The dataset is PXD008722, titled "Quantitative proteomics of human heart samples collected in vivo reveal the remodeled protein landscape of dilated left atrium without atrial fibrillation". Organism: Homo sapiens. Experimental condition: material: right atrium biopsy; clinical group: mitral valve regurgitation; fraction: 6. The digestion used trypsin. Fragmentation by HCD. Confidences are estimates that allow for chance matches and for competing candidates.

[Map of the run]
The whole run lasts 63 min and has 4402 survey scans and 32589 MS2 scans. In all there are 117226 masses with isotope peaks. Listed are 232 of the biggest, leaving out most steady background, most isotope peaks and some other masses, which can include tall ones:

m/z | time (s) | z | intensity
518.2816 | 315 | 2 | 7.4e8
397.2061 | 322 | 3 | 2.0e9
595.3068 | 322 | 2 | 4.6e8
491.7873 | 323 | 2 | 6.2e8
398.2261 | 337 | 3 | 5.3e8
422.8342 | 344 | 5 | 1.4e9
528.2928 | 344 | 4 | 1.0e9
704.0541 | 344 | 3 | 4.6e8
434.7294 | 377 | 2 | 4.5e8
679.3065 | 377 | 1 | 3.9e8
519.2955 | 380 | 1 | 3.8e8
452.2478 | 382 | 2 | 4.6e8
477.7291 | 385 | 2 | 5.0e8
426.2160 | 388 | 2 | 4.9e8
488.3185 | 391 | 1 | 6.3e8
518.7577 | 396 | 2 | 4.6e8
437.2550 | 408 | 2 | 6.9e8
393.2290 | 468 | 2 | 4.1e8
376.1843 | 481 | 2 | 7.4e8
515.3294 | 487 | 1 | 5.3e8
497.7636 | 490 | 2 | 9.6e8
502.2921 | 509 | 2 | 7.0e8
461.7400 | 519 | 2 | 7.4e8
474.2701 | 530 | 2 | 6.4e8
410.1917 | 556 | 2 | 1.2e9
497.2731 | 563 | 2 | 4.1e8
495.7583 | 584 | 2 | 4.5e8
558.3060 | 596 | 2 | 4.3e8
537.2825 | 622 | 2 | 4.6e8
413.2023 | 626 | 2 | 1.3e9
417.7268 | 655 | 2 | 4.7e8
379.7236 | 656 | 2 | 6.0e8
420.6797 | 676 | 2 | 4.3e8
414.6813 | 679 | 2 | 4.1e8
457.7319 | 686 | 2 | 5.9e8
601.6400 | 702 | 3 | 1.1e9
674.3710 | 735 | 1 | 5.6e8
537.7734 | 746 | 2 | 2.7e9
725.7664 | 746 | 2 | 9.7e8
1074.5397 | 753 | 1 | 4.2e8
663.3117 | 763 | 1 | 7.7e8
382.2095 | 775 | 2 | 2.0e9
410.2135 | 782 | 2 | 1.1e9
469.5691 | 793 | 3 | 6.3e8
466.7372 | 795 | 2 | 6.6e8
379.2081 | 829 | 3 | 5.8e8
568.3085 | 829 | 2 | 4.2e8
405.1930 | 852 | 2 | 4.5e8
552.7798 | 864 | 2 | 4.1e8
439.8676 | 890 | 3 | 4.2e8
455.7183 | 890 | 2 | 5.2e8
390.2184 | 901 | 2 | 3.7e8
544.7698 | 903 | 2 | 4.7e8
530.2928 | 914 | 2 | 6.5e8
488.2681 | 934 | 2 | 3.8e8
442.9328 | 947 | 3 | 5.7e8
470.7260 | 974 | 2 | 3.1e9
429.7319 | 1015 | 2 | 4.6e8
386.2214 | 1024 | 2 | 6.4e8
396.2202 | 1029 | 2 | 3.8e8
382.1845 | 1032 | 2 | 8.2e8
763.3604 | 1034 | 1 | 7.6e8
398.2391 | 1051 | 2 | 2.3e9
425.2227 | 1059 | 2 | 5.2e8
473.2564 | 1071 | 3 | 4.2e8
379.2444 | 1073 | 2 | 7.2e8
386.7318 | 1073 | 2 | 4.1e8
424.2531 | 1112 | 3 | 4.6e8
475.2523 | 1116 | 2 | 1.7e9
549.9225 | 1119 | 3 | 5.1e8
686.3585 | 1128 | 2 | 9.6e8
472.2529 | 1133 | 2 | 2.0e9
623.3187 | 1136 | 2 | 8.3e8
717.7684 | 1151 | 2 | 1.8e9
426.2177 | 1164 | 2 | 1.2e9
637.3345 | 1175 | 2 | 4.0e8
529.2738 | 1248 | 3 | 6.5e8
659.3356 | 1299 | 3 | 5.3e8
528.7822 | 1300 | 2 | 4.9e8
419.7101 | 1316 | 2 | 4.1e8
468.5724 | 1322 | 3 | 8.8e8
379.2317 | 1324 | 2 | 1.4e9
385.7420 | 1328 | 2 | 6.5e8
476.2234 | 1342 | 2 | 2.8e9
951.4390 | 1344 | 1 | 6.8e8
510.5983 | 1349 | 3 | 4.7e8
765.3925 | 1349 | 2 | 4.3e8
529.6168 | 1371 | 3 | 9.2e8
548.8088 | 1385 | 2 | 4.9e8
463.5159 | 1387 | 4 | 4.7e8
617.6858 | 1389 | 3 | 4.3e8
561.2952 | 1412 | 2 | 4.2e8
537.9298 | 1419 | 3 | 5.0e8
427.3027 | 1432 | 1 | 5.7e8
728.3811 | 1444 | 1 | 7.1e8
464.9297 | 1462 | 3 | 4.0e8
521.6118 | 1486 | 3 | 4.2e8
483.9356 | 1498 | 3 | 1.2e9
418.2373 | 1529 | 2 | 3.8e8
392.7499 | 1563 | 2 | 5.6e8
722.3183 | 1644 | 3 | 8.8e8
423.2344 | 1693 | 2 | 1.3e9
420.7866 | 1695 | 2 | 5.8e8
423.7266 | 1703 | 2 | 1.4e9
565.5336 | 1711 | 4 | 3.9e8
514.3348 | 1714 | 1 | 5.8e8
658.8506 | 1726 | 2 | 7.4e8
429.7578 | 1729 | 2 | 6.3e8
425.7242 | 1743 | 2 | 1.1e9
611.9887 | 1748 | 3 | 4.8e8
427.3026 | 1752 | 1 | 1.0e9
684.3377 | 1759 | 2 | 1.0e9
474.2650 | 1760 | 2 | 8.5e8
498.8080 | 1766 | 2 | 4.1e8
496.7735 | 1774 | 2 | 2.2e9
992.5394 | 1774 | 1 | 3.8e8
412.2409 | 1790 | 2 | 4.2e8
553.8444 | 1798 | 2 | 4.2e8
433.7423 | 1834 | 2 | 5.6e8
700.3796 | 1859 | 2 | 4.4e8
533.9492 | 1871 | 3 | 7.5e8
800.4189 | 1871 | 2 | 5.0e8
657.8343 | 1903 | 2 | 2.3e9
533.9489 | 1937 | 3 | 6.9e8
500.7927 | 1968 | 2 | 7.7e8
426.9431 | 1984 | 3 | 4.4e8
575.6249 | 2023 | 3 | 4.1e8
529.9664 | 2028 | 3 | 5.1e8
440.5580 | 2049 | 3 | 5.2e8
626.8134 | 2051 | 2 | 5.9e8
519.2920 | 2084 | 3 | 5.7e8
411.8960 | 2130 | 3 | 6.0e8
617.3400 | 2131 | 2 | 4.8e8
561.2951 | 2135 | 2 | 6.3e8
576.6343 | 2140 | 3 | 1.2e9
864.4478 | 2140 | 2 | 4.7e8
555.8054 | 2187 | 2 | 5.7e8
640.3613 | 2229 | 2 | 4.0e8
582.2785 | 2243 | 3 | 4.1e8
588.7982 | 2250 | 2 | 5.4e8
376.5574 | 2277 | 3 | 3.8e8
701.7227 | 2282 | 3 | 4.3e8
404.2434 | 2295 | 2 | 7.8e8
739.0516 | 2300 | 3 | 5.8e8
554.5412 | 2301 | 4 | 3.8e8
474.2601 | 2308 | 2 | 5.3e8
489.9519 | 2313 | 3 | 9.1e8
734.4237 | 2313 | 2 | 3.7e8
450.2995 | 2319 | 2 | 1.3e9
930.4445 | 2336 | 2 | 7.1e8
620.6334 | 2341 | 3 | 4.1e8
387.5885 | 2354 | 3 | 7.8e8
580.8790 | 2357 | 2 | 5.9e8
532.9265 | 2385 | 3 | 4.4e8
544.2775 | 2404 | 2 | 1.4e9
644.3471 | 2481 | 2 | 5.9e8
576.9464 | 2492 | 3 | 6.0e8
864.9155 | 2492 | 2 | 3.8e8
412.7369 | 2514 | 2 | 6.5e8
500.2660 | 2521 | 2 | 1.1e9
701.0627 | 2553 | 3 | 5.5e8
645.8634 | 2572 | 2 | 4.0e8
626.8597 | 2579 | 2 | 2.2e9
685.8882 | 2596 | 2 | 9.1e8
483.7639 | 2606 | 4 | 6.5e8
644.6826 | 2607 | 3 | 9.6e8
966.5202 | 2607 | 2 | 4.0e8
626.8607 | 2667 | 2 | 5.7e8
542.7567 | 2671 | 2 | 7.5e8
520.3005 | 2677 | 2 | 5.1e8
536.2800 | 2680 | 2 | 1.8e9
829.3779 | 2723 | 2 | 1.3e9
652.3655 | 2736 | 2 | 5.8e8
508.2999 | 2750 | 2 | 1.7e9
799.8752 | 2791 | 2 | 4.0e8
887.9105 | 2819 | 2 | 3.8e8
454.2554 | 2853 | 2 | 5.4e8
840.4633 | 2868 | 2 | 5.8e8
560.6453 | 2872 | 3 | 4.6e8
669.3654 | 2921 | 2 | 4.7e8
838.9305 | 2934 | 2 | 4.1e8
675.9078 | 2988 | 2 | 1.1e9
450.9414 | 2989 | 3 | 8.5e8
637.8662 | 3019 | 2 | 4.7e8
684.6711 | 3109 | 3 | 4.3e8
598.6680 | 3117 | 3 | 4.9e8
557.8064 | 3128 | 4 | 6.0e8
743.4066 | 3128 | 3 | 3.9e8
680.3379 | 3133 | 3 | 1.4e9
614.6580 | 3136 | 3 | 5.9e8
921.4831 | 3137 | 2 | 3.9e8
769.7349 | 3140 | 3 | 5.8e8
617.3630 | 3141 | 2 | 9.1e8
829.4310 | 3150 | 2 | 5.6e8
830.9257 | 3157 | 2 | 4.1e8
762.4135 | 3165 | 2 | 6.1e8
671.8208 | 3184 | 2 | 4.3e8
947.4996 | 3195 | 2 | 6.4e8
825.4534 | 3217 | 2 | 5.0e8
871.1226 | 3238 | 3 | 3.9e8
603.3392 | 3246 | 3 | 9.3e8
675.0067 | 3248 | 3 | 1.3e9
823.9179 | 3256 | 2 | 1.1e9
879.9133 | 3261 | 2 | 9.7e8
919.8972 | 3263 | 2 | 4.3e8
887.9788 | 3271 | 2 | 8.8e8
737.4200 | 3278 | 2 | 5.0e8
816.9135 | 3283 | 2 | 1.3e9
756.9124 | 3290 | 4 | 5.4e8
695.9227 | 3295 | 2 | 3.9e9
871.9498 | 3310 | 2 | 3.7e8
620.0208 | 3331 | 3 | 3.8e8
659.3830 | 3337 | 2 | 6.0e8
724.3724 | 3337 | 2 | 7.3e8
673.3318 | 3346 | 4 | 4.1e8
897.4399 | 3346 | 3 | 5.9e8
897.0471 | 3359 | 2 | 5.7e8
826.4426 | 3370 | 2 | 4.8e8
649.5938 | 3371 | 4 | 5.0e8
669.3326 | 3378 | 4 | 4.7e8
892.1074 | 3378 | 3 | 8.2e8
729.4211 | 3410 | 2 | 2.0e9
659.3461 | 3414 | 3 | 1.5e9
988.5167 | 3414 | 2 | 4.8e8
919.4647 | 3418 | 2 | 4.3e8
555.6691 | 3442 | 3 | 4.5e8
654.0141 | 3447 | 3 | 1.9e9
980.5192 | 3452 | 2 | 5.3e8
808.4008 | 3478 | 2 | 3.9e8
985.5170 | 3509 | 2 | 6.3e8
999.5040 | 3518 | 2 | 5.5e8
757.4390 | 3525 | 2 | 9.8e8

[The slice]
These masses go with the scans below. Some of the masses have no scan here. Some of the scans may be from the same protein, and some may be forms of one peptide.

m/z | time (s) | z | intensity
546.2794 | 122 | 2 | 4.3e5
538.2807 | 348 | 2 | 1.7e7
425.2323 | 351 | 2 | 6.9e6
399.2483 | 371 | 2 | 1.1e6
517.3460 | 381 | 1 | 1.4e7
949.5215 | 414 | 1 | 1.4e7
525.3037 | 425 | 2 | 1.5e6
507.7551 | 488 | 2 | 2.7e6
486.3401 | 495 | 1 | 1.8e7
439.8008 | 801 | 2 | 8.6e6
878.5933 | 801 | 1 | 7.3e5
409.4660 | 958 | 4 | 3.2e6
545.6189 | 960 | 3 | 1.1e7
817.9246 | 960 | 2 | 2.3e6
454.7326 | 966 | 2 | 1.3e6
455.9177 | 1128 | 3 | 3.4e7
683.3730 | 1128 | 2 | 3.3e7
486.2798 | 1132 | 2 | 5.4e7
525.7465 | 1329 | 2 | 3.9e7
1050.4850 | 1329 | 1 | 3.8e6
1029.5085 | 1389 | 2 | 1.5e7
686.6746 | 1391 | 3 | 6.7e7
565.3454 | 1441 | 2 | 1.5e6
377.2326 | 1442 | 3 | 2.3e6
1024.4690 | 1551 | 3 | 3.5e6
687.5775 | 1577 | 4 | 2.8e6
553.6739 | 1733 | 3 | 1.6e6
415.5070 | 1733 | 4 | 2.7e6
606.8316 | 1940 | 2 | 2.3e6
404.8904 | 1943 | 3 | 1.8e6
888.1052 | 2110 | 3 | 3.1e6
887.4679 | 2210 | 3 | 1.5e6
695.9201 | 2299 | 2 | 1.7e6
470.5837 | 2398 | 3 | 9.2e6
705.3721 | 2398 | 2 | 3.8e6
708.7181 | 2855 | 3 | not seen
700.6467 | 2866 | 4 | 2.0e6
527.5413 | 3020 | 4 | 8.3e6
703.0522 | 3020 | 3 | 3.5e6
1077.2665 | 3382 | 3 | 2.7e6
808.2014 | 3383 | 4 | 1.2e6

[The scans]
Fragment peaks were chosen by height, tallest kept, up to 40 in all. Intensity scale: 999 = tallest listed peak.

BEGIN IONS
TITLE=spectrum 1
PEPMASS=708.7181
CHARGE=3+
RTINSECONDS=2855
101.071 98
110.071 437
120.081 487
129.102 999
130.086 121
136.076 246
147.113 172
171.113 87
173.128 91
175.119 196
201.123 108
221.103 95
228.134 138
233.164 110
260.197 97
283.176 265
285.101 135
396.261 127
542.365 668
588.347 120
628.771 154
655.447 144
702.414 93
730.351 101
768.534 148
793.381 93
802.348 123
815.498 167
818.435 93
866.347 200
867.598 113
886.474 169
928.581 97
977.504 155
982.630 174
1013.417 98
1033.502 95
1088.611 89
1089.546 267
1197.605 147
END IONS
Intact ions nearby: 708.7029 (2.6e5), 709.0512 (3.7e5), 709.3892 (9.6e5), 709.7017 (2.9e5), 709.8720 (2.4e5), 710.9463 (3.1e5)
ID: HM[Oxidation]YVFGDFKDVLIPGKLK isolated at M+1
Conf.: high, 95%
Peak labels:
129.102 → y1-H2O
542.365 → y5
120.081 → imm F
110.071 → imm H
283.176 → PGK internal
136.076 → imm Y
866.347 → b7
982.630 → y9
147.113 → y1
628.771 → b10++
768.534 → y7
655.447 → y6
285.101 → b2
396.261 → IPGK internal
802.348 → b7-CH4SO
130.086 → y1-NH3
867.598 → y8
1013.417 → b8
260.197 → y2
221.103 → b2-CH4SO

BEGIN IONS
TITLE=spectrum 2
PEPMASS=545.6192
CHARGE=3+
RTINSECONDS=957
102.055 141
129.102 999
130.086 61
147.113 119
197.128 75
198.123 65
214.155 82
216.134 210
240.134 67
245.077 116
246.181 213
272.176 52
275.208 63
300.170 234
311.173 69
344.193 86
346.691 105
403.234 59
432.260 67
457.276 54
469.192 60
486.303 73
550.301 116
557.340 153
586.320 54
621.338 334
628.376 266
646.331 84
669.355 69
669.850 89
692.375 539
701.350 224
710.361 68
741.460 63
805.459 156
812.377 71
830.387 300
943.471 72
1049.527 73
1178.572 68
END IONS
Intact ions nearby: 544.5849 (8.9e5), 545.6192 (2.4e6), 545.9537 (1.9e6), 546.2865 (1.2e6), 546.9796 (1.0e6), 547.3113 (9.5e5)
ID: SKQLEDELAAM[Oxidation]QKK
Conf.: very high, 99%
Peak labels:
129.102 → y1-H2O
692.375 → y6
621.338 → y5
830.387 → b7
628.376 → y6-CH4SO
701.350 → b6
216.134 → b2
805.459 → y7
557.340 → y5-CH4SO
102.055 → imm E
147.113 → y1
245.077 → ED internal
550.301 → y4
346.691 → y6++
344.193 → b3
646.331 → y11++
1049.527 → y9
486.303 → y4-CH4SO
943.471 → b8
812.377 → b7-H2O
311.173 → y5++
710.361 → y12++
1178.572 → y10
198.123 → b2-H2O
741.460 → y7-CH4SO
275.208 → y2
130.086 → y1-NH3
403.234 → y7++
457.276 → b4
586.320 → b5

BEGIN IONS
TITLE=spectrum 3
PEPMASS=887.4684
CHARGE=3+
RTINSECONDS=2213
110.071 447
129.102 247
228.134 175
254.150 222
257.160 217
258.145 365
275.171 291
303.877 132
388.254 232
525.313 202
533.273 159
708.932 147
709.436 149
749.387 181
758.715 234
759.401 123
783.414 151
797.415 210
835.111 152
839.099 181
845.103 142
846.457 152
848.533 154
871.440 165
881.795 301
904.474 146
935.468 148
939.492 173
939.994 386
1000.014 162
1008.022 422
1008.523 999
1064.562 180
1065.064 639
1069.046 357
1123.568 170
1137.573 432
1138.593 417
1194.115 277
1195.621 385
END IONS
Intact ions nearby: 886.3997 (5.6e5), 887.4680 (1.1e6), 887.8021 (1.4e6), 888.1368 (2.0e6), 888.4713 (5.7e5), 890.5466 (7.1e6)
ID: GTINFLHADC[Carbamidomethyl]DKFRHPLLHIQK
Conf.: high, 90%
Peak labels:
1008.523 → y16++ M+1
110.071 → imm H
1008.022 → y16++
939.994 → y15++ M+1
258.145 → y2-NH3
881.795 → precursor-NH3+++
275.171 → y2
129.102 → y1-H2O
388.254 → y3
254.150 → b3-H2O
257.160 → y2-H2O
525.313 → y4
1064.562 → y17++
939.492 → y15++
533.273 → b5
848.533 → y7
846.457 → y13++
783.414 → b7
709.436 → y11++ M+1
708.932 → y11++

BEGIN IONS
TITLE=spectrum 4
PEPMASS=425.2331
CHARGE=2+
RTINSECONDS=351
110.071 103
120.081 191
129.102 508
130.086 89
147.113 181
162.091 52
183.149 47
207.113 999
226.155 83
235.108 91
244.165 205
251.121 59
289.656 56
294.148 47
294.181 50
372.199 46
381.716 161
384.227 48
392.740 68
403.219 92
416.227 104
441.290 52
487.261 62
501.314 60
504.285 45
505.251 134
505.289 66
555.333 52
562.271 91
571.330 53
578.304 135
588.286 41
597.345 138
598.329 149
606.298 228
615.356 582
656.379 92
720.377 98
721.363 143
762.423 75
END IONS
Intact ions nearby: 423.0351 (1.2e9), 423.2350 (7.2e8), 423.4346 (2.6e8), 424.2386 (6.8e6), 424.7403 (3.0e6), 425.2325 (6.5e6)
ID: SFNRTPK
Conf.: very high, 99%
Peak labels:
207.113 → a2
615.356 → y5
129.102 → y1-H2O
606.298 → b5
244.165 → y2
120.081 → imm F
147.113 → y1
381.716 → y6++
598.329 → y5-NH3
597.345 → y5-H2O
578.304 → a5
505.251 → b4
416.227 → precursor-H2O++
235.108 → b2
130.086 → y1-NH3
226.155 → y2-H2O
762.423 → y6
501.314 → y4
372.199 → NRT internal
588.286 → b5-H2O

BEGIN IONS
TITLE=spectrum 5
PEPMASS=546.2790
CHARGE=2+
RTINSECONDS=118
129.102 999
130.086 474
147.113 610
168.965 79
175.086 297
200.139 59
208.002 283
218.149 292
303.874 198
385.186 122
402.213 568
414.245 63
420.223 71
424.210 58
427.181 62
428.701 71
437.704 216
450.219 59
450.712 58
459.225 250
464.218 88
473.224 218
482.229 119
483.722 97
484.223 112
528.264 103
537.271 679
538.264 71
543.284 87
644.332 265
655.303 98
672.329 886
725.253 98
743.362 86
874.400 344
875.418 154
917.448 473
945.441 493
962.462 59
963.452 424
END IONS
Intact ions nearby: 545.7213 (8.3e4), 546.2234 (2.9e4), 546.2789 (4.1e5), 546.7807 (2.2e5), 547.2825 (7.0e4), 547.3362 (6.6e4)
ID: KEREEW[Oxidation]AK
Conf.: high, 90%
Peak labels:
129.102 → y1-H2O
672.329 → b5
537.271 → precursor-H2O++
147.113 → y1
402.213 → y3-H2O
945.441 → b7
130.086 → y1-NH3
917.448 → a7
963.452 → y7
874.400 → b6
218.149 → y2
644.332 → a5
473.224 → b7++
437.704 → b6++
482.229 → y7++
655.303 → b5-NH3
464.218 → b7-H2O++
543.284 → b4
420.223 → y3
428.701 → b6-H2O++
414.245 → b3
200.139 → y2-H2O

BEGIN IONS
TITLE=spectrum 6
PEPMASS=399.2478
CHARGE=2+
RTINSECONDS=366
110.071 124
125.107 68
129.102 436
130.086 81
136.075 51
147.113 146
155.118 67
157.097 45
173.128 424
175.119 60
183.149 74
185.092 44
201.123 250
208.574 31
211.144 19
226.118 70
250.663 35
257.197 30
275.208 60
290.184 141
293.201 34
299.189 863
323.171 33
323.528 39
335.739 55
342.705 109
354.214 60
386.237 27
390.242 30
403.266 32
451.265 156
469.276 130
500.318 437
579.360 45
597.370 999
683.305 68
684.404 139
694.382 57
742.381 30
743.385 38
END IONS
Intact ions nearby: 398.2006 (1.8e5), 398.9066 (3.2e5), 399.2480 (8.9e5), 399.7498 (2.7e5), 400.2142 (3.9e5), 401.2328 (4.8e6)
ID: LSPPQKK
Conf.: very high, 99%
Peak labels:
597.370 → y5
299.189 → y5++
500.318 → y4
129.102 → y1-H2O
173.128 → a2
201.123 → b2
451.265 → PPQK internal
147.113 → y1
684.404 → y6
342.705 → y6++
130.086 → y1-NH3
226.118 → PQ internal
275.208 → y2
354.214 → PQK internal
157.097 → SP-CO internal
185.092 → SP internal
250.663 → y4++
323.171 → PPQ internal
403.266 → y3
257.197 → y2-H2O
390.242 → precursor-H2O++
386.237 → y3-NH3

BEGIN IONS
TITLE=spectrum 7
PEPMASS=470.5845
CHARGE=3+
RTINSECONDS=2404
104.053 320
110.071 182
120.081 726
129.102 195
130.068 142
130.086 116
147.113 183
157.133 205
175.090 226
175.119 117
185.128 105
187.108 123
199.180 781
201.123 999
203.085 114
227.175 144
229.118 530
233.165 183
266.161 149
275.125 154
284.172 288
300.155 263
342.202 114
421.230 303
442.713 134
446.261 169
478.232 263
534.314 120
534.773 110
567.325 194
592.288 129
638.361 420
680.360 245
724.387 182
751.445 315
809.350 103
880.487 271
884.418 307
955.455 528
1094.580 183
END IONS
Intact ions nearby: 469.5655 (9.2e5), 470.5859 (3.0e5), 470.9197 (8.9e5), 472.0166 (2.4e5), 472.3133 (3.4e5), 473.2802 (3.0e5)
ID: LLDIAC[Carbamidomethyl]W[Trp->Kynurenin]IHHK
Conf.: high, 90%
Peak labels:
199.180 → a2
955.455 → y7
884.418 → y6
421.230 → y3
284.172 → y2
478.232 → y7++
300.155 → DIA internal
129.102 → y1-H2O
147.113 → y1
724.387 → y5
110.071 → imm H
266.161 → y2-H2O
227.175 → b2
442.713 → y6++
592.288 → y9++
534.314 → y4
130.086 → y1-NH3
342.202 → b3
534.773 → y8++

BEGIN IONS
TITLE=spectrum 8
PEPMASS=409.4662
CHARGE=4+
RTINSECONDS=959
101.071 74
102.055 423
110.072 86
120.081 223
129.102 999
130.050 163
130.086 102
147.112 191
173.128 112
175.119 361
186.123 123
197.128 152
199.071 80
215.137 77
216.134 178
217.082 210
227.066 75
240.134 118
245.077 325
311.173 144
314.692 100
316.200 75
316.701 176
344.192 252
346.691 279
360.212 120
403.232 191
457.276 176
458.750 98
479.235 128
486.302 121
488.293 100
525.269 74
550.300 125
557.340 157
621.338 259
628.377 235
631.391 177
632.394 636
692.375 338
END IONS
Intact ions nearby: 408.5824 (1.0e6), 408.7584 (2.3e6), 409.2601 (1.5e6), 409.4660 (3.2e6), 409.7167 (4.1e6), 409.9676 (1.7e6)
The same neutral mass as scan 2, at another charge and at about the same time. The peaks in common include that scan's b4, y1, y4, y5, y5++, y6, y6++ and y7++.
ID: SKQLEDELAAM[Oxidation]QKK
Conf.: very high, 99%
Peak labels:
129.102 → y1-H2O
102.055 → imm E
692.375 → y6
346.691 → y6++
621.338 → y5
344.192 → b3
628.377 → y6-CH4SO
403.232 → y7++
147.112 → y1
216.134 → b2
457.276 → b4
557.340 → y5-CH4SO
311.173 → y5++
550.300 → y4
486.302 → y4-CH4SO
130.086 → y1-NH3
314.692 → y6-CH4SO++
458.750 → y8-H2O++
316.200 → a3
525.269 → y9++
101.071 → imm Q

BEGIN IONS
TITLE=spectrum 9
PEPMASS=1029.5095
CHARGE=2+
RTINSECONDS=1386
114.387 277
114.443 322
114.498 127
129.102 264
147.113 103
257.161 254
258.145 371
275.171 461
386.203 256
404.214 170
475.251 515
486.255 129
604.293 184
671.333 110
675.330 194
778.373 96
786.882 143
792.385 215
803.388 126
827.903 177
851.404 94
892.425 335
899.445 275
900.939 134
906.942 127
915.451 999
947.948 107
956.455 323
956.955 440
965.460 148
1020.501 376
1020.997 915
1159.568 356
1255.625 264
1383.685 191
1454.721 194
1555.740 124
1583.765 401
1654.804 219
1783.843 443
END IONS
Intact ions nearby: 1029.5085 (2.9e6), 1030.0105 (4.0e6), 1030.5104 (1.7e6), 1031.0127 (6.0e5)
ID: LDKENALDRAEQAEAEQK
Conf.: very high, 99%
Peak labels:
915.451 → y16++
1020.997 → precursor-NH3++
475.251 → y4
275.171 → y2
1783.843 → b16
956.955 → b17++ M+1
1583.765 → b14
1020.501 → precursor-H2O++
258.145 → y2-NH3
1159.568 → y10
892.425 → b16++
956.455 → b17++
899.445 → b8
129.102 → y1-H2O
1255.625 → b11
386.203 → y3-H2O
257.161 → y2-H2O
1654.804 → b15
792.385 → b14++
675.330 → y6
1454.721 → b13
1383.685 → b12
604.293 → y5
827.903 → b15++
404.214 → y3
786.882 → y14++
486.255 → b4
906.942 → y16-NH3++
803.388 → y7
1555.740 → y14-NH3
671.333 → b6
947.948 → b17-NH3++
147.113 → y1
778.373 → y14-NH3++
851.404 → y15++

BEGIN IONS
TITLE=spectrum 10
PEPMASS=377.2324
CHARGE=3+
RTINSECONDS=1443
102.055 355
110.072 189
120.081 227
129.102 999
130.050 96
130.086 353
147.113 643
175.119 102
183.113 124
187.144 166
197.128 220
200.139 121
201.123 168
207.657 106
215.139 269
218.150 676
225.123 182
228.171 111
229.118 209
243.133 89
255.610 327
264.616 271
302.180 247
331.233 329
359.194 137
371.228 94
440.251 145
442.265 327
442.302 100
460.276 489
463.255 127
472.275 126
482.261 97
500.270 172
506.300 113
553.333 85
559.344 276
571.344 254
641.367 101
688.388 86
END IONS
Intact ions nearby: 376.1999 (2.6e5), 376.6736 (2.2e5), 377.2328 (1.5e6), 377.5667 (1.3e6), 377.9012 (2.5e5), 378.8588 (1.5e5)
ID: VKTLEVEIAK
Conf.: very high, 99%
Peak labels:
129.102 → y1-H2O
218.150 → y2
147.113 → y1
460.276 → y4
102.055 → imm E
130.086 → y1-NH3
331.233 → y3
442.265 → y4-H2O
559.344 → y5
215.139 → TL internal
571.344 → b5
197.128 → TL-H2O internal
229.118 → EV internal
225.123 → LE-H2O internal
201.123 → y2-NH3
187.144 → TL-CO internal
472.275 → KTLE internal
200.139 → y2-H2O
228.171 → b2
442.302 → b4
371.228 → precursor-H2O+++
243.133 → LE internal
688.388 → y6
553.333 → b5-H2O

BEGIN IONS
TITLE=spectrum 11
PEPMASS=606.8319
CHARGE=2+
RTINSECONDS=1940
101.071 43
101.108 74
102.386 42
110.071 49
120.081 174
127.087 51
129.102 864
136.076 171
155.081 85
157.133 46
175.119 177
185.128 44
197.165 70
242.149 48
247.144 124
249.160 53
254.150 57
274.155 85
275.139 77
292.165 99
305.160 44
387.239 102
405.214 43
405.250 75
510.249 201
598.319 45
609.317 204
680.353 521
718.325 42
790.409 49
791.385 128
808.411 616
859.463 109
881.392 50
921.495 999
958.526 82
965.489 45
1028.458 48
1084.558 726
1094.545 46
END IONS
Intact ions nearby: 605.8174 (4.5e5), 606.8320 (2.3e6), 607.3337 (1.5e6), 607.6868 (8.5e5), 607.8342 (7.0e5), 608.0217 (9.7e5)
ID: KYLQAVGMFR
Conf.: very high, 99%
Peak labels:
921.495 → y8
1084.558 → y9
808.411 → y7
680.353 → y6
609.317 → y5
510.249 → y4
175.119 → y1
120.081 → imm F
136.076 → imm Y
791.385 → y7-NH3
387.239 → b3-H2O
292.165 → b2
274.155 → b2-H2O
275.139 → b2-NH3
405.250 → b3
101.108 → a1
242.149 → LQ internal
598.319 → precursor-NH3++
305.160 → y5++
405.214 → YLQ internal
101.071 → imm Q

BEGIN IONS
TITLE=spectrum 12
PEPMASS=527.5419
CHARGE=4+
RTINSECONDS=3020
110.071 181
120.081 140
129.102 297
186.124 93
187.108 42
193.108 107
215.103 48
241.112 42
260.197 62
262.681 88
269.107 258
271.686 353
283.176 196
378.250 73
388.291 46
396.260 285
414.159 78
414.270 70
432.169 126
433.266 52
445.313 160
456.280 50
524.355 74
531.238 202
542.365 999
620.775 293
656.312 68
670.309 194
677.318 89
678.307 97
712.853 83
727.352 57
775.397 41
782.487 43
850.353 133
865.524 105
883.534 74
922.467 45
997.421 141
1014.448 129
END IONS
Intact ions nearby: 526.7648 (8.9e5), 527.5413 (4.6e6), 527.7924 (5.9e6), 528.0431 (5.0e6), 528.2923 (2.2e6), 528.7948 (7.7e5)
ID: HMYVFGDFKDVLIPGKLK
Conf.: very high, 99%
Peak labels:
542.365 → y5
271.686 → y5++
129.102 → y1-H2O
620.775 → b10++
396.260 → IPGK internal
269.107 → b2
531.238 → b4
283.176 → PGK internal
670.309 → b11++
110.071 → imm H
445.313 → y4
997.421 → b8
120.081 → imm F
850.353 → b7
432.169 → b3
678.307 → b5
186.124 → GK internal
414.159 → b3-H2O
260.197 → y2
456.280 → KDVL internal
215.103 → DV internal
388.291 → y3
241.112 → a2
187.108 → DV-CO internal

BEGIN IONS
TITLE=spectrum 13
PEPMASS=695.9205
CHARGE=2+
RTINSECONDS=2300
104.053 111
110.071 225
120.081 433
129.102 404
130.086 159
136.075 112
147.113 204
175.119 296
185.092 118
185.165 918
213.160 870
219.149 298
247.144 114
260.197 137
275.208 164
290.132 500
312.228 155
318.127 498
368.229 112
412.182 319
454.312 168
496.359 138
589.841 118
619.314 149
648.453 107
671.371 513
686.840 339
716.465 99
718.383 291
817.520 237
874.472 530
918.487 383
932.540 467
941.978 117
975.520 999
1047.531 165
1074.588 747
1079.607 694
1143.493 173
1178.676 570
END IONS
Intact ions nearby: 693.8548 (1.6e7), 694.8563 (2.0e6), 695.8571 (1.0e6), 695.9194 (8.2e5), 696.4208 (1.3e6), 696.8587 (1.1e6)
ID: LVVFDTTLQVKK
Conf.: very high, 99%
Peak labels:
185.165 → a2
213.160 → b2
1079.607 → y9
1178.676 → y10
318.127 → DTT internal
932.540 → y8
120.081 → imm F
129.102 → y1-H2O
817.520 → y7
147.113 → y1
275.208 → y2
130.086 → y1-NH3
312.228 → b3
589.841 → y10++
716.465 → y6

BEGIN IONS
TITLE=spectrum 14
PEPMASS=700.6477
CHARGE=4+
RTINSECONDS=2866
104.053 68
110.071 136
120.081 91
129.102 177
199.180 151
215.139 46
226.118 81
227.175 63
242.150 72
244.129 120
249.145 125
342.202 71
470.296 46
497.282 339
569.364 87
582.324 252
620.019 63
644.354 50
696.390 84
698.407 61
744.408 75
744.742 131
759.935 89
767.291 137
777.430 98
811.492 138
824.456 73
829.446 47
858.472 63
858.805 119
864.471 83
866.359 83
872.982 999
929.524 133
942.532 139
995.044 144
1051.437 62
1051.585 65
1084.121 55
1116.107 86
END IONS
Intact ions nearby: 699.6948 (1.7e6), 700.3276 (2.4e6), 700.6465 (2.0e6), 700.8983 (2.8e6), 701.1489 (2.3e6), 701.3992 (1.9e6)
ID: LLDKVELMLPEKLRPLYNHPAGPR
Conf.: high, 90%
Peak labels:
872.982 → y15++
497.282 → y5
582.324 → y15+++
199.180 → a2
995.044 → y17++
942.532 → b8
811.492 → b7
110.071 → imm H
929.524 → y16++
744.742 → y19+++ M+1
249.145 → y5++
244.129 → DK internal
858.805 → y22+++ M+1
777.430 → y20+++
759.935 → y13++
569.364 → b5
1116.107 → y19++
696.390 → precursor-NH3++++
864.471 → y15-NH3++
226.118 → PAG internal
744.408 → y19+++
824.456 → y14++
342.202 → b3
104.053 → imm M
1051.585 → y18++
858.472 → y22+++
227.175 → b2
620.019 → y16+++
698.407 → b6
470.296 → b4
Looks chimeric with: GALMANFLTQGQVC[Carbamidomethyl]C[Carbamidomethyl]NGTR (3+, m/z 699.99): b3 242.150, y6 767.291, y7 866.359, y9 1051.437

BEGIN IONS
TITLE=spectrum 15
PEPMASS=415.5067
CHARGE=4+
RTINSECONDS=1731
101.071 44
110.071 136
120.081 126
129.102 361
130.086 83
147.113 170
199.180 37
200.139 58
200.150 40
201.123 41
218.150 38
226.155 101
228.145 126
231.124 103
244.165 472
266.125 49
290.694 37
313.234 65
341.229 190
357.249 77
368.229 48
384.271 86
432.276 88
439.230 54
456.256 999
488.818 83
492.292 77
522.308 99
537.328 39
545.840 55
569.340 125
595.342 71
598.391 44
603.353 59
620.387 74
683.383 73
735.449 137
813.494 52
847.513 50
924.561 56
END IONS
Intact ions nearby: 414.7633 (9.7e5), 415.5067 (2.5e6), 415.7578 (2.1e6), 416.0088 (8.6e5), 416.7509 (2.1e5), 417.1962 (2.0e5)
ID: RALDLNLKHQILPK
Conf.: very high, 99%
Peak labels:
456.256 → b4
244.165 → y2
129.102 → y1-H2O
341.229 → b3
147.113 → y1
735.449 → y6
110.071 → imm H
228.145 → b2
569.340 → b5
226.155 → y2-H2O
522.308 → b9-H2O++
432.276 → y7++
130.086 → y1-NH3
488.818 → y8++
492.292 → HQIL internal
357.249 → y3
683.383 → b6
595.342 → b10++
313.234 → a3
924.561 → b8
545.840 → y9++
439.230 → b4-NH3
266.125 → HQ internal
368.229 → y6++
101.071 → imm Q
598.391 → y5
200.150 → a2
537.328 → y9-NH3++

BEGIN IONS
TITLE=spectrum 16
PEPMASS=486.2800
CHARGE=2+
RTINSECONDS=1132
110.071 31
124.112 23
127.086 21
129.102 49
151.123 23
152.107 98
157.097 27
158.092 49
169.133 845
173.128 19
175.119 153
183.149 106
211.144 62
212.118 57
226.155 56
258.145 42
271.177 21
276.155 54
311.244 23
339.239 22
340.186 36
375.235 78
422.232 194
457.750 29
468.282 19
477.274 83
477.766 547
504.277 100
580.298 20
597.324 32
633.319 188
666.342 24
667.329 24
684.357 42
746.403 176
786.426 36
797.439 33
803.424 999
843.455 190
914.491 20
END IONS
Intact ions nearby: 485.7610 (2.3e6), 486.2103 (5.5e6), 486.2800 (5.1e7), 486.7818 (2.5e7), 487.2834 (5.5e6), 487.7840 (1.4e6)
ID: PKLEDTIR
Conf.: low, 55%
Lower-ranked matches: KPLEDTIR - low, 40%
Peak labels for the first candidate:
477.766 → precursor-NH3++
633.319 → y5
746.403 → y6
175.119 → y1
504.277 → y4
477.274 → precursor-H2O++
226.155 → b2
158.092 → y1-NH3
684.357 → b6
797.439 → b7
667.329 → b6-NH3
666.342 → b6-H2O
311.244 → a3
339.239 → b3
271.177 → y2-NH3
468.282 → b4

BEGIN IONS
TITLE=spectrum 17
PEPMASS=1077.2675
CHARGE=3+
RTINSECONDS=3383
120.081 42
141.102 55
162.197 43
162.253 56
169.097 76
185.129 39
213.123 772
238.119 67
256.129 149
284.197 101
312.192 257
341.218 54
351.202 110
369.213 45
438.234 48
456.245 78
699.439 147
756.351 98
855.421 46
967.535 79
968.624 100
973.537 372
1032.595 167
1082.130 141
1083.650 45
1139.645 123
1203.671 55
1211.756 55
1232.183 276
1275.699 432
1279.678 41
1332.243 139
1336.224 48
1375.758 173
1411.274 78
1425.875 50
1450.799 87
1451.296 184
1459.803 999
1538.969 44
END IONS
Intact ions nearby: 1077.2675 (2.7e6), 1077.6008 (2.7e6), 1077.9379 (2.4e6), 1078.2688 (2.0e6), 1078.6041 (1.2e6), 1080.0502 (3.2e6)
ID: [Acetyl]-AVVPASLSGQDVGSFAYLTIKDRIPQILTK
Conf.: very high, 99%
Peak labels:
1459.803 → y27++
213.123 → b2
1275.699 → y23++
973.537 → y27+++
1232.183 → y22++
312.192 → b3
1451.296 → y27-NH3++
1375.758 → y25++
1032.595 → y18++
256.129 → PAS internal
699.439 → y6
1082.130 → y19++
1332.243 → y24++
1139.645 → y20++
284.197 → a3
968.624 → y8
1450.799 → y27-H2O++
1411.274 → y26++
456.245 → PASLS internal
169.097 → PA internal
238.119 → PAS-H2O internal
1203.671 → y21++
141.102 → PA-CO internal
1211.756 → y10
341.218 → y6-H2O++
1425.875 → y12
1083.650 → y9
369.213 → PASL internal
1538.969 → y13
120.081 → imm F
185.129 → a2

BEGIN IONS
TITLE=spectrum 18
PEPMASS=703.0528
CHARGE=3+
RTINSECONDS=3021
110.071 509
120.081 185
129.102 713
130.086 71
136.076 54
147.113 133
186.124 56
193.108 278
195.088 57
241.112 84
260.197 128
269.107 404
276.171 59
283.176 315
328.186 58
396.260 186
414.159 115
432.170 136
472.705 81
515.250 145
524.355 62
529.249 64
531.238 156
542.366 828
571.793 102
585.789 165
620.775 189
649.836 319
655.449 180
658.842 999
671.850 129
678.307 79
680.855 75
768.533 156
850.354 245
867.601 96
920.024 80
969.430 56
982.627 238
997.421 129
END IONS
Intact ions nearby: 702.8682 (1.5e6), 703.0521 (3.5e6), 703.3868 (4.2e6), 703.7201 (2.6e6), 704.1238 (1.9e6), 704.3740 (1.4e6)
The same neutral mass as scan 12, in a different charge state and at about the same time. The peaks in common include scan 12's b3, b4, b5, b7, b8, b10++, y2 and y5.
ID: HMYVFGDFKDVLIPGKLK
Conf.: very high, 99%
Peak labels:
542.366 → y5
129.102 → y1-H2O
110.071 → imm H
269.107 → b2
283.176 → PGK internal
850.354 → b7
982.627 → y9
620.775 → b10++
396.260 → IPGK internal
120.081 → imm F
655.449 → y6
531.238 → b4
768.533 → y7
432.170 → b3
147.113 → y1
997.421 → b8
260.197 → y2
414.159 → b3-H2O
867.601 → y8
241.112 → a2
920.024 → y16++
678.307 → b5
130.086 → y1-NH3
276.171 → FK internal
328.186 → DVL internal
186.124 → GK internal
969.430 → a8
136.076 → imm Y

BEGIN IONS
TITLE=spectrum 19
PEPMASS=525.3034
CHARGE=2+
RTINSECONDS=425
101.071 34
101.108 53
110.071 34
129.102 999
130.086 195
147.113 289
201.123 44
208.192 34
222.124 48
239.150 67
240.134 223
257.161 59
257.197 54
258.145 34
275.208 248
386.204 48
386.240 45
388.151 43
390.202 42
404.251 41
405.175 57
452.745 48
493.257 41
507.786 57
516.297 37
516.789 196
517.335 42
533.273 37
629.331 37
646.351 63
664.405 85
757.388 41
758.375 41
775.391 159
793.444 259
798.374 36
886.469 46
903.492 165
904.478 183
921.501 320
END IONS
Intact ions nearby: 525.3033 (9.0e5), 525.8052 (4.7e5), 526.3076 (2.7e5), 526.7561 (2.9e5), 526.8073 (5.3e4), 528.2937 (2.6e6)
ID: KQEFLEKK
Conf.: very high, 99%
Peak labels:
129.102 → y1-H2O
921.501 → y7
147.113 → y1
793.444 → y6
275.208 → y2
240.134 → b2-NH3
516.789 → precursor-NH3++
130.086 → y1-NH3
904.478 → y7-NH3
903.492 → b7
775.391 → b6
664.405 → y5
239.150 → b2-H2O
646.351 → b5
257.161 → b2
405.175 → QEF internal
257.197 → y2-H2O
101.108 → a1
386.204 → b3
452.745 → y7-NH3++
886.469 → b7-NH3
386.240 → y3-H2O
390.202 → EFL internal
517.335 → y4
757.388 → b6-H2O
404.251 → y3
758.375 → b6-NH3
629.331 → b5-NH3
516.297 → precursor-H2O++
533.273 → b4
101.071 → imm Q
258.145 → EK internal

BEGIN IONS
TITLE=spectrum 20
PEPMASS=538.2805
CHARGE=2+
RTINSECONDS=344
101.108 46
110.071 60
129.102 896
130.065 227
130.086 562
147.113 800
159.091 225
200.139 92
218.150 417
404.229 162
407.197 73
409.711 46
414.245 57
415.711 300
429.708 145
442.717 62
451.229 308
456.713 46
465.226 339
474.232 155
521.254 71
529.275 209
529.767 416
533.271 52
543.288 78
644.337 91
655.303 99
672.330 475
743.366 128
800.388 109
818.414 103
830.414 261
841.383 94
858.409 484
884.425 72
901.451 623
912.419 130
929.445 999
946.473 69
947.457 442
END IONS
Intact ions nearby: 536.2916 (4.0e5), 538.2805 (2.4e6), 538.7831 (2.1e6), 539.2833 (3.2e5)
Relative to scan 5, the neutral mass is about 16.00 Da lighter. Shared peaks include scan 5's b3, b4, b5, y1 and y2. Moved by the same mass, divided by the ion's charge: scan 5's b6 to 858.409, b6++ to 429.708, b7 to 929.445, b7++ to 465.226, y3 to 404.229.
ID: KEREEWAK
Conf.: very high, 99%
Peak labels:
929.445 → b7
129.102 → y1-H2O
147.113 → y1
901.451 → a7
130.086 → y1-NH3
858.409 → b6
672.330 → b5
947.457 → y7
218.150 → y2
529.767 → precursor-NH3++
465.226 → b7++
830.414 → a6
159.091 → imm W
529.275 → precursor-H2O++
404.229 → y3
474.232 → y7++
429.708 → b6++
912.419 → b7-NH3
818.414 → y6
655.303 → b5-NH3
841.383 → b6-NH3
200.139 → y2-H2O
644.337 → a5
543.288 → b4
414.245 → b3
533.271 → y4
456.713 → b7-NH3++
409.711 → y6++
101.108 → a1

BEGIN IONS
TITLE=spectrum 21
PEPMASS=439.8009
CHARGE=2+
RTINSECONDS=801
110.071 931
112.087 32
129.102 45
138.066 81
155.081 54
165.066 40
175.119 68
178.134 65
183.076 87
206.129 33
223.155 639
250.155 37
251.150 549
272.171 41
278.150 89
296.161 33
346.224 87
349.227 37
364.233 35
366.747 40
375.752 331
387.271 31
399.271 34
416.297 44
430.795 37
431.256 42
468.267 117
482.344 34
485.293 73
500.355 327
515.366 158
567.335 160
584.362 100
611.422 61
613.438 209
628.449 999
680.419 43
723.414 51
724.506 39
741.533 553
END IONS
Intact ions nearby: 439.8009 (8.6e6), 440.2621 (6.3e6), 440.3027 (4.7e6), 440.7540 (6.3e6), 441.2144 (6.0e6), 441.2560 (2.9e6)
ID: HLLVLRK
Conf.: very high, 99%
Peak labels:
628.449 → y5
110.071 → imm H
223.155 → a2
741.533 → y6
251.150 → b2
515.366 → y4
346.224 → b3-H2O
611.422 → y5-NH3
129.102 → y1-H2O
416.297 → y3
366.747 → b6++
724.506 → y6-NH3
430.795 → precursor-H2O++
364.233 → b3
482.344 → LVLR internal
399.271 → y3-NH3
112.087 → imm R-NH3

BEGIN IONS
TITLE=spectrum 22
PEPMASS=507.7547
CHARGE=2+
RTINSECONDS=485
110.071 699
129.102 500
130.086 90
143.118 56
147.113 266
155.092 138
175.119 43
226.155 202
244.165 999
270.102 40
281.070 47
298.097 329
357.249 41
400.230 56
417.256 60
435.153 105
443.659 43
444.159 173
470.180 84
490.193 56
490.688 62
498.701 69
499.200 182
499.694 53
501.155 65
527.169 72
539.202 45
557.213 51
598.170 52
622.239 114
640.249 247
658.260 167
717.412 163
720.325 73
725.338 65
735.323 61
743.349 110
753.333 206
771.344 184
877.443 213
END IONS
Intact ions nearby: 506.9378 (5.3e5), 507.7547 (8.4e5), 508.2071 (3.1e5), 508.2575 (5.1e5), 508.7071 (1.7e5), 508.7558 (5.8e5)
ID: HC[Carbamidomethyl]TASTLPK
Conf.: very high, 99%
Peak labels:
244.165 → y2
110.071 → imm H
129.102 → y1-H2O
298.097 → b2
147.113 → y1
640.249 → b6-H2O
877.443 → y8
753.333 → b7-H2O
226.155 → y2-H2O
771.344 → b7
658.260 → b6
717.412 → y7
743.349 → a7
130.086 → y1-NH3
470.180 → b4
557.213 → b5
539.202 → b5-H2O
357.249 → y3
270.102 → a2

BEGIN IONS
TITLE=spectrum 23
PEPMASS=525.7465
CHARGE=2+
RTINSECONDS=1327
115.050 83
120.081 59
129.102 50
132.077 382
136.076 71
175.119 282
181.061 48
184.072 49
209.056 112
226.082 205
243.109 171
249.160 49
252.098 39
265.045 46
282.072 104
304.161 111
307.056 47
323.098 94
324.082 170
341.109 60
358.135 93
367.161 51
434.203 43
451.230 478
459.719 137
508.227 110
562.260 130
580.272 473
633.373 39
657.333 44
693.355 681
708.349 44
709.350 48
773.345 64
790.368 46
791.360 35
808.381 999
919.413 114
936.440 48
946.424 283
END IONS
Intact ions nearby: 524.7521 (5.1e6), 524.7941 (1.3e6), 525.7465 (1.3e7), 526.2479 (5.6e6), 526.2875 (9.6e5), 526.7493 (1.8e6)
ID: NQDLEFER
Conf.: very high, 99%
Peak labels:
808.381 → y6
693.355 → y5
451.230 → y3
580.272 → y4
175.119 → y1
226.082 → b2-NH3
243.109 → b2
459.719 → y7-H2O++
562.260 → y4-H2O
919.413 → y7-NH3
304.161 → y2
358.135 → b3
341.109 → b3-NH3
120.081 → imm F
936.440 → y7
790.368 → y6-H2O
434.203 → y3-NH3
791.360 → y6-NH3

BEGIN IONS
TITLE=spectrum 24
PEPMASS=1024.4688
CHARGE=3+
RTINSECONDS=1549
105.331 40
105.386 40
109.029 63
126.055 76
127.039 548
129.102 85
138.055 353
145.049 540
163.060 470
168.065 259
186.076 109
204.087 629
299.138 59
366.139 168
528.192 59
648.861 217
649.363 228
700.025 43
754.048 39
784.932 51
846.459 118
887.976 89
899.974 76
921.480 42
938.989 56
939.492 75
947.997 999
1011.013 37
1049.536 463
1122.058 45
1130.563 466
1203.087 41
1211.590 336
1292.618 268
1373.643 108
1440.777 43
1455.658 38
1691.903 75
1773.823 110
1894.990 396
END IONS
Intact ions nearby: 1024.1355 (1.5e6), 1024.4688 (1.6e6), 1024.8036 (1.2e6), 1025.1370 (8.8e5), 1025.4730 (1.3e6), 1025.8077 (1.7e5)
ID: not identified

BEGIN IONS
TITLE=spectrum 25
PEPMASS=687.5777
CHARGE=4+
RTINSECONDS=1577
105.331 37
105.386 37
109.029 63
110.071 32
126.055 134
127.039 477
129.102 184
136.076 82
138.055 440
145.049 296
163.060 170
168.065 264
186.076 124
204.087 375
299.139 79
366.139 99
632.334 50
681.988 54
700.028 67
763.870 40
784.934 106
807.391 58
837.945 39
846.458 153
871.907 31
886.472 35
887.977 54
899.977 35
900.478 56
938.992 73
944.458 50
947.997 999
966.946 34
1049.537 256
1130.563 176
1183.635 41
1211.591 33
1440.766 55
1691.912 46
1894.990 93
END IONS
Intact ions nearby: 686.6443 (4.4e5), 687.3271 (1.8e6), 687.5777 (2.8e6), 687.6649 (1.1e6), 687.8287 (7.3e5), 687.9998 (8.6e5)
ID: unassigned

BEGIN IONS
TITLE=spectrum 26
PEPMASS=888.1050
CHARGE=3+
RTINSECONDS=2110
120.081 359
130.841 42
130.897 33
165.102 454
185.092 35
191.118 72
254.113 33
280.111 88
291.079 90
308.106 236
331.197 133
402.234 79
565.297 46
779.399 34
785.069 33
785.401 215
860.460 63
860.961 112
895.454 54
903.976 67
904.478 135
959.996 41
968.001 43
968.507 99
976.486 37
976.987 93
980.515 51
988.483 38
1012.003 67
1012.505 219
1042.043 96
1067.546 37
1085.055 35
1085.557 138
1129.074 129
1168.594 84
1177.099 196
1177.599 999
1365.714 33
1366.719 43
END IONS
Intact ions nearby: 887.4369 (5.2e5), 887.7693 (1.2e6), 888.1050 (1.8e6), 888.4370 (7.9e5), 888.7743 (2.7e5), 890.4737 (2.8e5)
ID: FC[Carbamidomethyl]PSSFQSPTRPPLASPTHYAPSK isolated at M+2
Conf.: high, 90%
Peak labels:
1177.599 → y22++ M+1
120.081 → imm F
308.106 → b2
785.401 → y22+++ M+1
1177.099 → y22++
1085.557 → y20++ M+1
904.478 → y17++ M+1
331.197 → y3
860.961 → y16++ M+1
968.507 → y18++ M+1
280.111 → a2
1168.594 → y22-NH3++
402.234 → y4
903.976 → y17++
860.460 → y16++
565.297 → y5
1366.719 → y13 M+1
968.001 → y18++
1085.055 → y20++
785.069 → y22+++
1365.714 → y13

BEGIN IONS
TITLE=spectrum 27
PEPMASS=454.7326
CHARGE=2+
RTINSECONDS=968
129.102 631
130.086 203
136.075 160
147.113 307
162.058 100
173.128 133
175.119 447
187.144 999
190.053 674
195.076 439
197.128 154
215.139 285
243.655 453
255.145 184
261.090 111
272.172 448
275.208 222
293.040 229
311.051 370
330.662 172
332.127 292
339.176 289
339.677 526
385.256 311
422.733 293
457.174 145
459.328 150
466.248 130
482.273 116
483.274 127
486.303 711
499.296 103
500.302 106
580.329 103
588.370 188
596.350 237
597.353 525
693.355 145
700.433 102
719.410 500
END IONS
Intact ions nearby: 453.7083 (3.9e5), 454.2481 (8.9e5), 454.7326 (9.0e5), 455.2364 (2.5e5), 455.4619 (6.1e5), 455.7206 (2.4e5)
ID: [Acetyl]-M[Oxidation]MEAIKK
Conf.: very high, 98%
Peak labels:
190.053 → b1
129.102 → y1-H2O
719.410 → y6
147.113 → y1
422.733 → precursor-CH4SO++
275.208 → y2
130.086 → y1-NH3
588.370 → y5
459.328 → y4
457.174 → b4-CH4SO
162.058 → a1

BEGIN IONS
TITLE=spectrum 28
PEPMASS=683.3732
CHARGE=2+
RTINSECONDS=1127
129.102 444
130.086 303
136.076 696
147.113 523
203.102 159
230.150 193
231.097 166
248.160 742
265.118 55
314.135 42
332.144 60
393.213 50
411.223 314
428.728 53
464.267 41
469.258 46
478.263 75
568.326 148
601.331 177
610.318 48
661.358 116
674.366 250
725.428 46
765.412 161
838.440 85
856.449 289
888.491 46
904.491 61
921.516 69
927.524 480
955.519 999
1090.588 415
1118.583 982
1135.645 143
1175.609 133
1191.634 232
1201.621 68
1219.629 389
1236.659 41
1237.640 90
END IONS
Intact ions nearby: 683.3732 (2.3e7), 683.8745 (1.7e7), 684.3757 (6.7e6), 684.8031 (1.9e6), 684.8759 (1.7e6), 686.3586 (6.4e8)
ID: TETIRPASVYTK
Conf.: very high, 99%
Peak labels:
955.519 → b9
1118.583 → b10
248.160 → y2
136.076 → imm Y
147.113 → y1
927.524 → a9
129.102 → y1-H2O
1090.588 → a10
1219.629 → b11
411.223 → y3
130.086 → y1-NH3
856.449 → b8
674.366 → precursor-H2O++
1191.634 → a11
230.150 → y2-H2O
601.331 → b5
231.097 → b2
765.412 → y7
203.102 → a2
568.326 → y10++
1135.645 → y10
838.440 → b8-H2O
478.263 → b9++
921.516 → y8
1201.621 → b11-H2O
904.491 → y8-NH3
332.144 → b3
265.118 → YT internal
428.728 → b8++
393.213 → y3-H2O
610.318 → b11++
469.258 → b9-H2O++
314.135 → b3-H2O

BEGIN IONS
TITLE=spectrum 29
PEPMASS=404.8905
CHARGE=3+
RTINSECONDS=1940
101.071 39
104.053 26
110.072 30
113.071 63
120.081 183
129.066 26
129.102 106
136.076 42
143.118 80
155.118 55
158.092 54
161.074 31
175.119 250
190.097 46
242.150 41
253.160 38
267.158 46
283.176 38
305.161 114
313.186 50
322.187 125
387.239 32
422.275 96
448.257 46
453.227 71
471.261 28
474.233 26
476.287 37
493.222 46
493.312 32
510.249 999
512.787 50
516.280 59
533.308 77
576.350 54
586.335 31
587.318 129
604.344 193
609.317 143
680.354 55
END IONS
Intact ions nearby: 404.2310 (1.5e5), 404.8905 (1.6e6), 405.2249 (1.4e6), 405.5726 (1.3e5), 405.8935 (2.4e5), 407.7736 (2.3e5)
The same neutral mass as scan 11, in a different charge state and at about the same time. Recurring here: scan 11's y1, y4, y5, y5++ and y6.
ID: KYLQAVGMFR
Conf.: very high, 99%
Peak labels:
510.249 → y4
175.119 → y1
604.344 → b5
120.081 → imm F
609.317 → y5
587.318 → b5-NH3
322.187 → y2
305.161 → y5++
533.308 → b4
453.227 → y3
516.280 → b4-NH3
680.354 → y6
576.350 → a5
158.092 → y1-NH3
313.186 → LQA internal
493.222 → y4-NH3
267.158 → b4++
136.076 → imm Y
242.150 → LQ internal
101.071 → imm Q
387.239 → b3-H2O
586.335 → b5-H2O
104.053 → imm M

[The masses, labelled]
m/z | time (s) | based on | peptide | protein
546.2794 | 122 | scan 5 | KEREEW[Oxidation]AK | UQCRB
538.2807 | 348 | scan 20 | KEREEWAK | UQCRB
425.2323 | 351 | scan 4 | SFNRTPK | MYOZ2
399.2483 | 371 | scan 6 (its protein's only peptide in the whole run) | LSPPQKK | PPP1R14C (or a close relative) (rests on one peptide)
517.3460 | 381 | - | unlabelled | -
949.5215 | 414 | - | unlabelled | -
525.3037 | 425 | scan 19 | KQEFLEKK | CHMP4B (or a close relative)
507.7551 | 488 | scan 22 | HC[Carbamidomethyl]TASTLPK | CKAP5
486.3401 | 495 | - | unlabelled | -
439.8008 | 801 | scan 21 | HLLVLRK | CPT2
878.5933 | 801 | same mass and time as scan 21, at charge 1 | HLLVLRK | CPT2
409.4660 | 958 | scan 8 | SKQLEDELAAM[Oxidation]QKK | TPM3
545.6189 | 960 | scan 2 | SKQLEDELAAM[Oxidation]QKK | TPM3
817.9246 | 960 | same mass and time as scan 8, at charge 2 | SKQLEDELAAM[Oxidation]QKK | TPM3
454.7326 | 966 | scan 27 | [Acetyl]-M[Oxidation]MEAIKK | TPM3
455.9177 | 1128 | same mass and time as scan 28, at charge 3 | TETIRPASVYTK | CPT2
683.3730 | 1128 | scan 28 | TETIRPASVYTK | CPT2
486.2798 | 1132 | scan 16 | PKLEDTIR (uncertain) | CPT2, if the peptide is right
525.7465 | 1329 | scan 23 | NQDLEFER | ACO1
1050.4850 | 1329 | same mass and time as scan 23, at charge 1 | NQDLEFER | ACO1
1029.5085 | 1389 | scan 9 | LDKENALDRAEQAEAEQK | TPM3
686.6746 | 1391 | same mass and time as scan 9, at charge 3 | LDKENALDRAEQAEAEQK | TPM3
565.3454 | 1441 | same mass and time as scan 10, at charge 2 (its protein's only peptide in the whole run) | VKTLEVEIAK | PLVAP (rests on one peptide)
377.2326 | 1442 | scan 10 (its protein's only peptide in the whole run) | VKTLEVEIAK | PLVAP (rests on one peptide)
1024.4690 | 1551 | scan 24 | unlabelled | -
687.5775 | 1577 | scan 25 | unlabelled | -
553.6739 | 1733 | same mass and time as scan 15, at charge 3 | RALDLNLKHQILPK | UQCRB
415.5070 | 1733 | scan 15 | RALDLNLKHQILPK | UQCRB
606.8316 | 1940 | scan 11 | KYLQAVGMFR | ACO1
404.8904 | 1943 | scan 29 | KYLQAVGMFR | ACO1
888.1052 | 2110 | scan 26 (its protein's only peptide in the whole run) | FC[Carbamidomethyl]PSSFQSPTRPPLASPTHYAPSK isolated at M+2 | PRKAG2 (rests on one peptide)
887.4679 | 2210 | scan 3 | GTINFLHADC[Carbamidomethyl]DKFRHPLLHIQK | ERP44
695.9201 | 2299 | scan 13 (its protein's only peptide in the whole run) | LVVFDTTLQVKK | PRKAG2 (rests on one peptide)
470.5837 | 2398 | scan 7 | LLDIAC[Carbamidomethyl]W[Trp->Kynurenin]IHHK | CTSD
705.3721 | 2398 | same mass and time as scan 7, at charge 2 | LLDIAC[Carbamidomethyl]W[Trp->Kynurenin]IHHK | CTSD
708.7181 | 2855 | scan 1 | HM[Oxidation]YVFGDFKDVLIPGKLK isolated at M+1 | ERP44
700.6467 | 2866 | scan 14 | LLDKVELMLPEKLRPLYNHPAGPR | MPC2
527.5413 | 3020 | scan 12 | HMYVFGDFKDVLIPGKLK | ERP44
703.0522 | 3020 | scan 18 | HMYVFGDFKDVLIPGKLK | ERP44
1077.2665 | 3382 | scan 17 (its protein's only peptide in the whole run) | [Acetyl]-AVVPASLSGQDVGSFAYLTIKDRIPQILTK | ARMT1 (rests on one peptide)
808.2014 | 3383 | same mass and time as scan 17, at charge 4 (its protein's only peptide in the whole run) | [Acetyl]-AVVPASLSGQDVGSFAYLTIKDRIPQILTK | ARMT1 (rests on one peptide)

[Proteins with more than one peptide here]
- Scans 1, 3, 12 and 18: 2 peptides of Endoplasmic reticulum resident protein 44 (ERP44, Q9BS26). These scans cover residues 292-313 and 328-345 of its 406 residues.
- Scans 2, 8, 9 and 27: 3 peptides of Tropomyosin alpha-3 chain (TPM3, P06753). These scans cover residues 1-7, 14-31 and 37-50 of its 285 residues.
- Scans 5, 15 and 20: 2 peptides of Cytochrome b-c1 complex subunit 7 (UQCRB, P14927). These scans cover residues 65-78 and 103-110 of its 111 residues.
- Scans 11, 23 and 29: 2 peptides of Cytoplasmic aconitate hydratase (ACO1, P21399). These scans cover residues 142-149 and 335-344 of its 889 residues.
- Scans 13 and 26: 2 peptides of 5'-AMP-activated protein kinase subunit gamma-2 (PRKAG2, Q9UGJ0). These scans cover residues 204-227 and 280-291 of its 569 residues.
- Scans 21 and 28: 2 peptides of Carnitine O-palmitoyltransferase 2, mitochondrial (CPT2, P23786). These scans cover residues 242-248 and 499-510 of its 658 residues. Scan 16 may belong here too.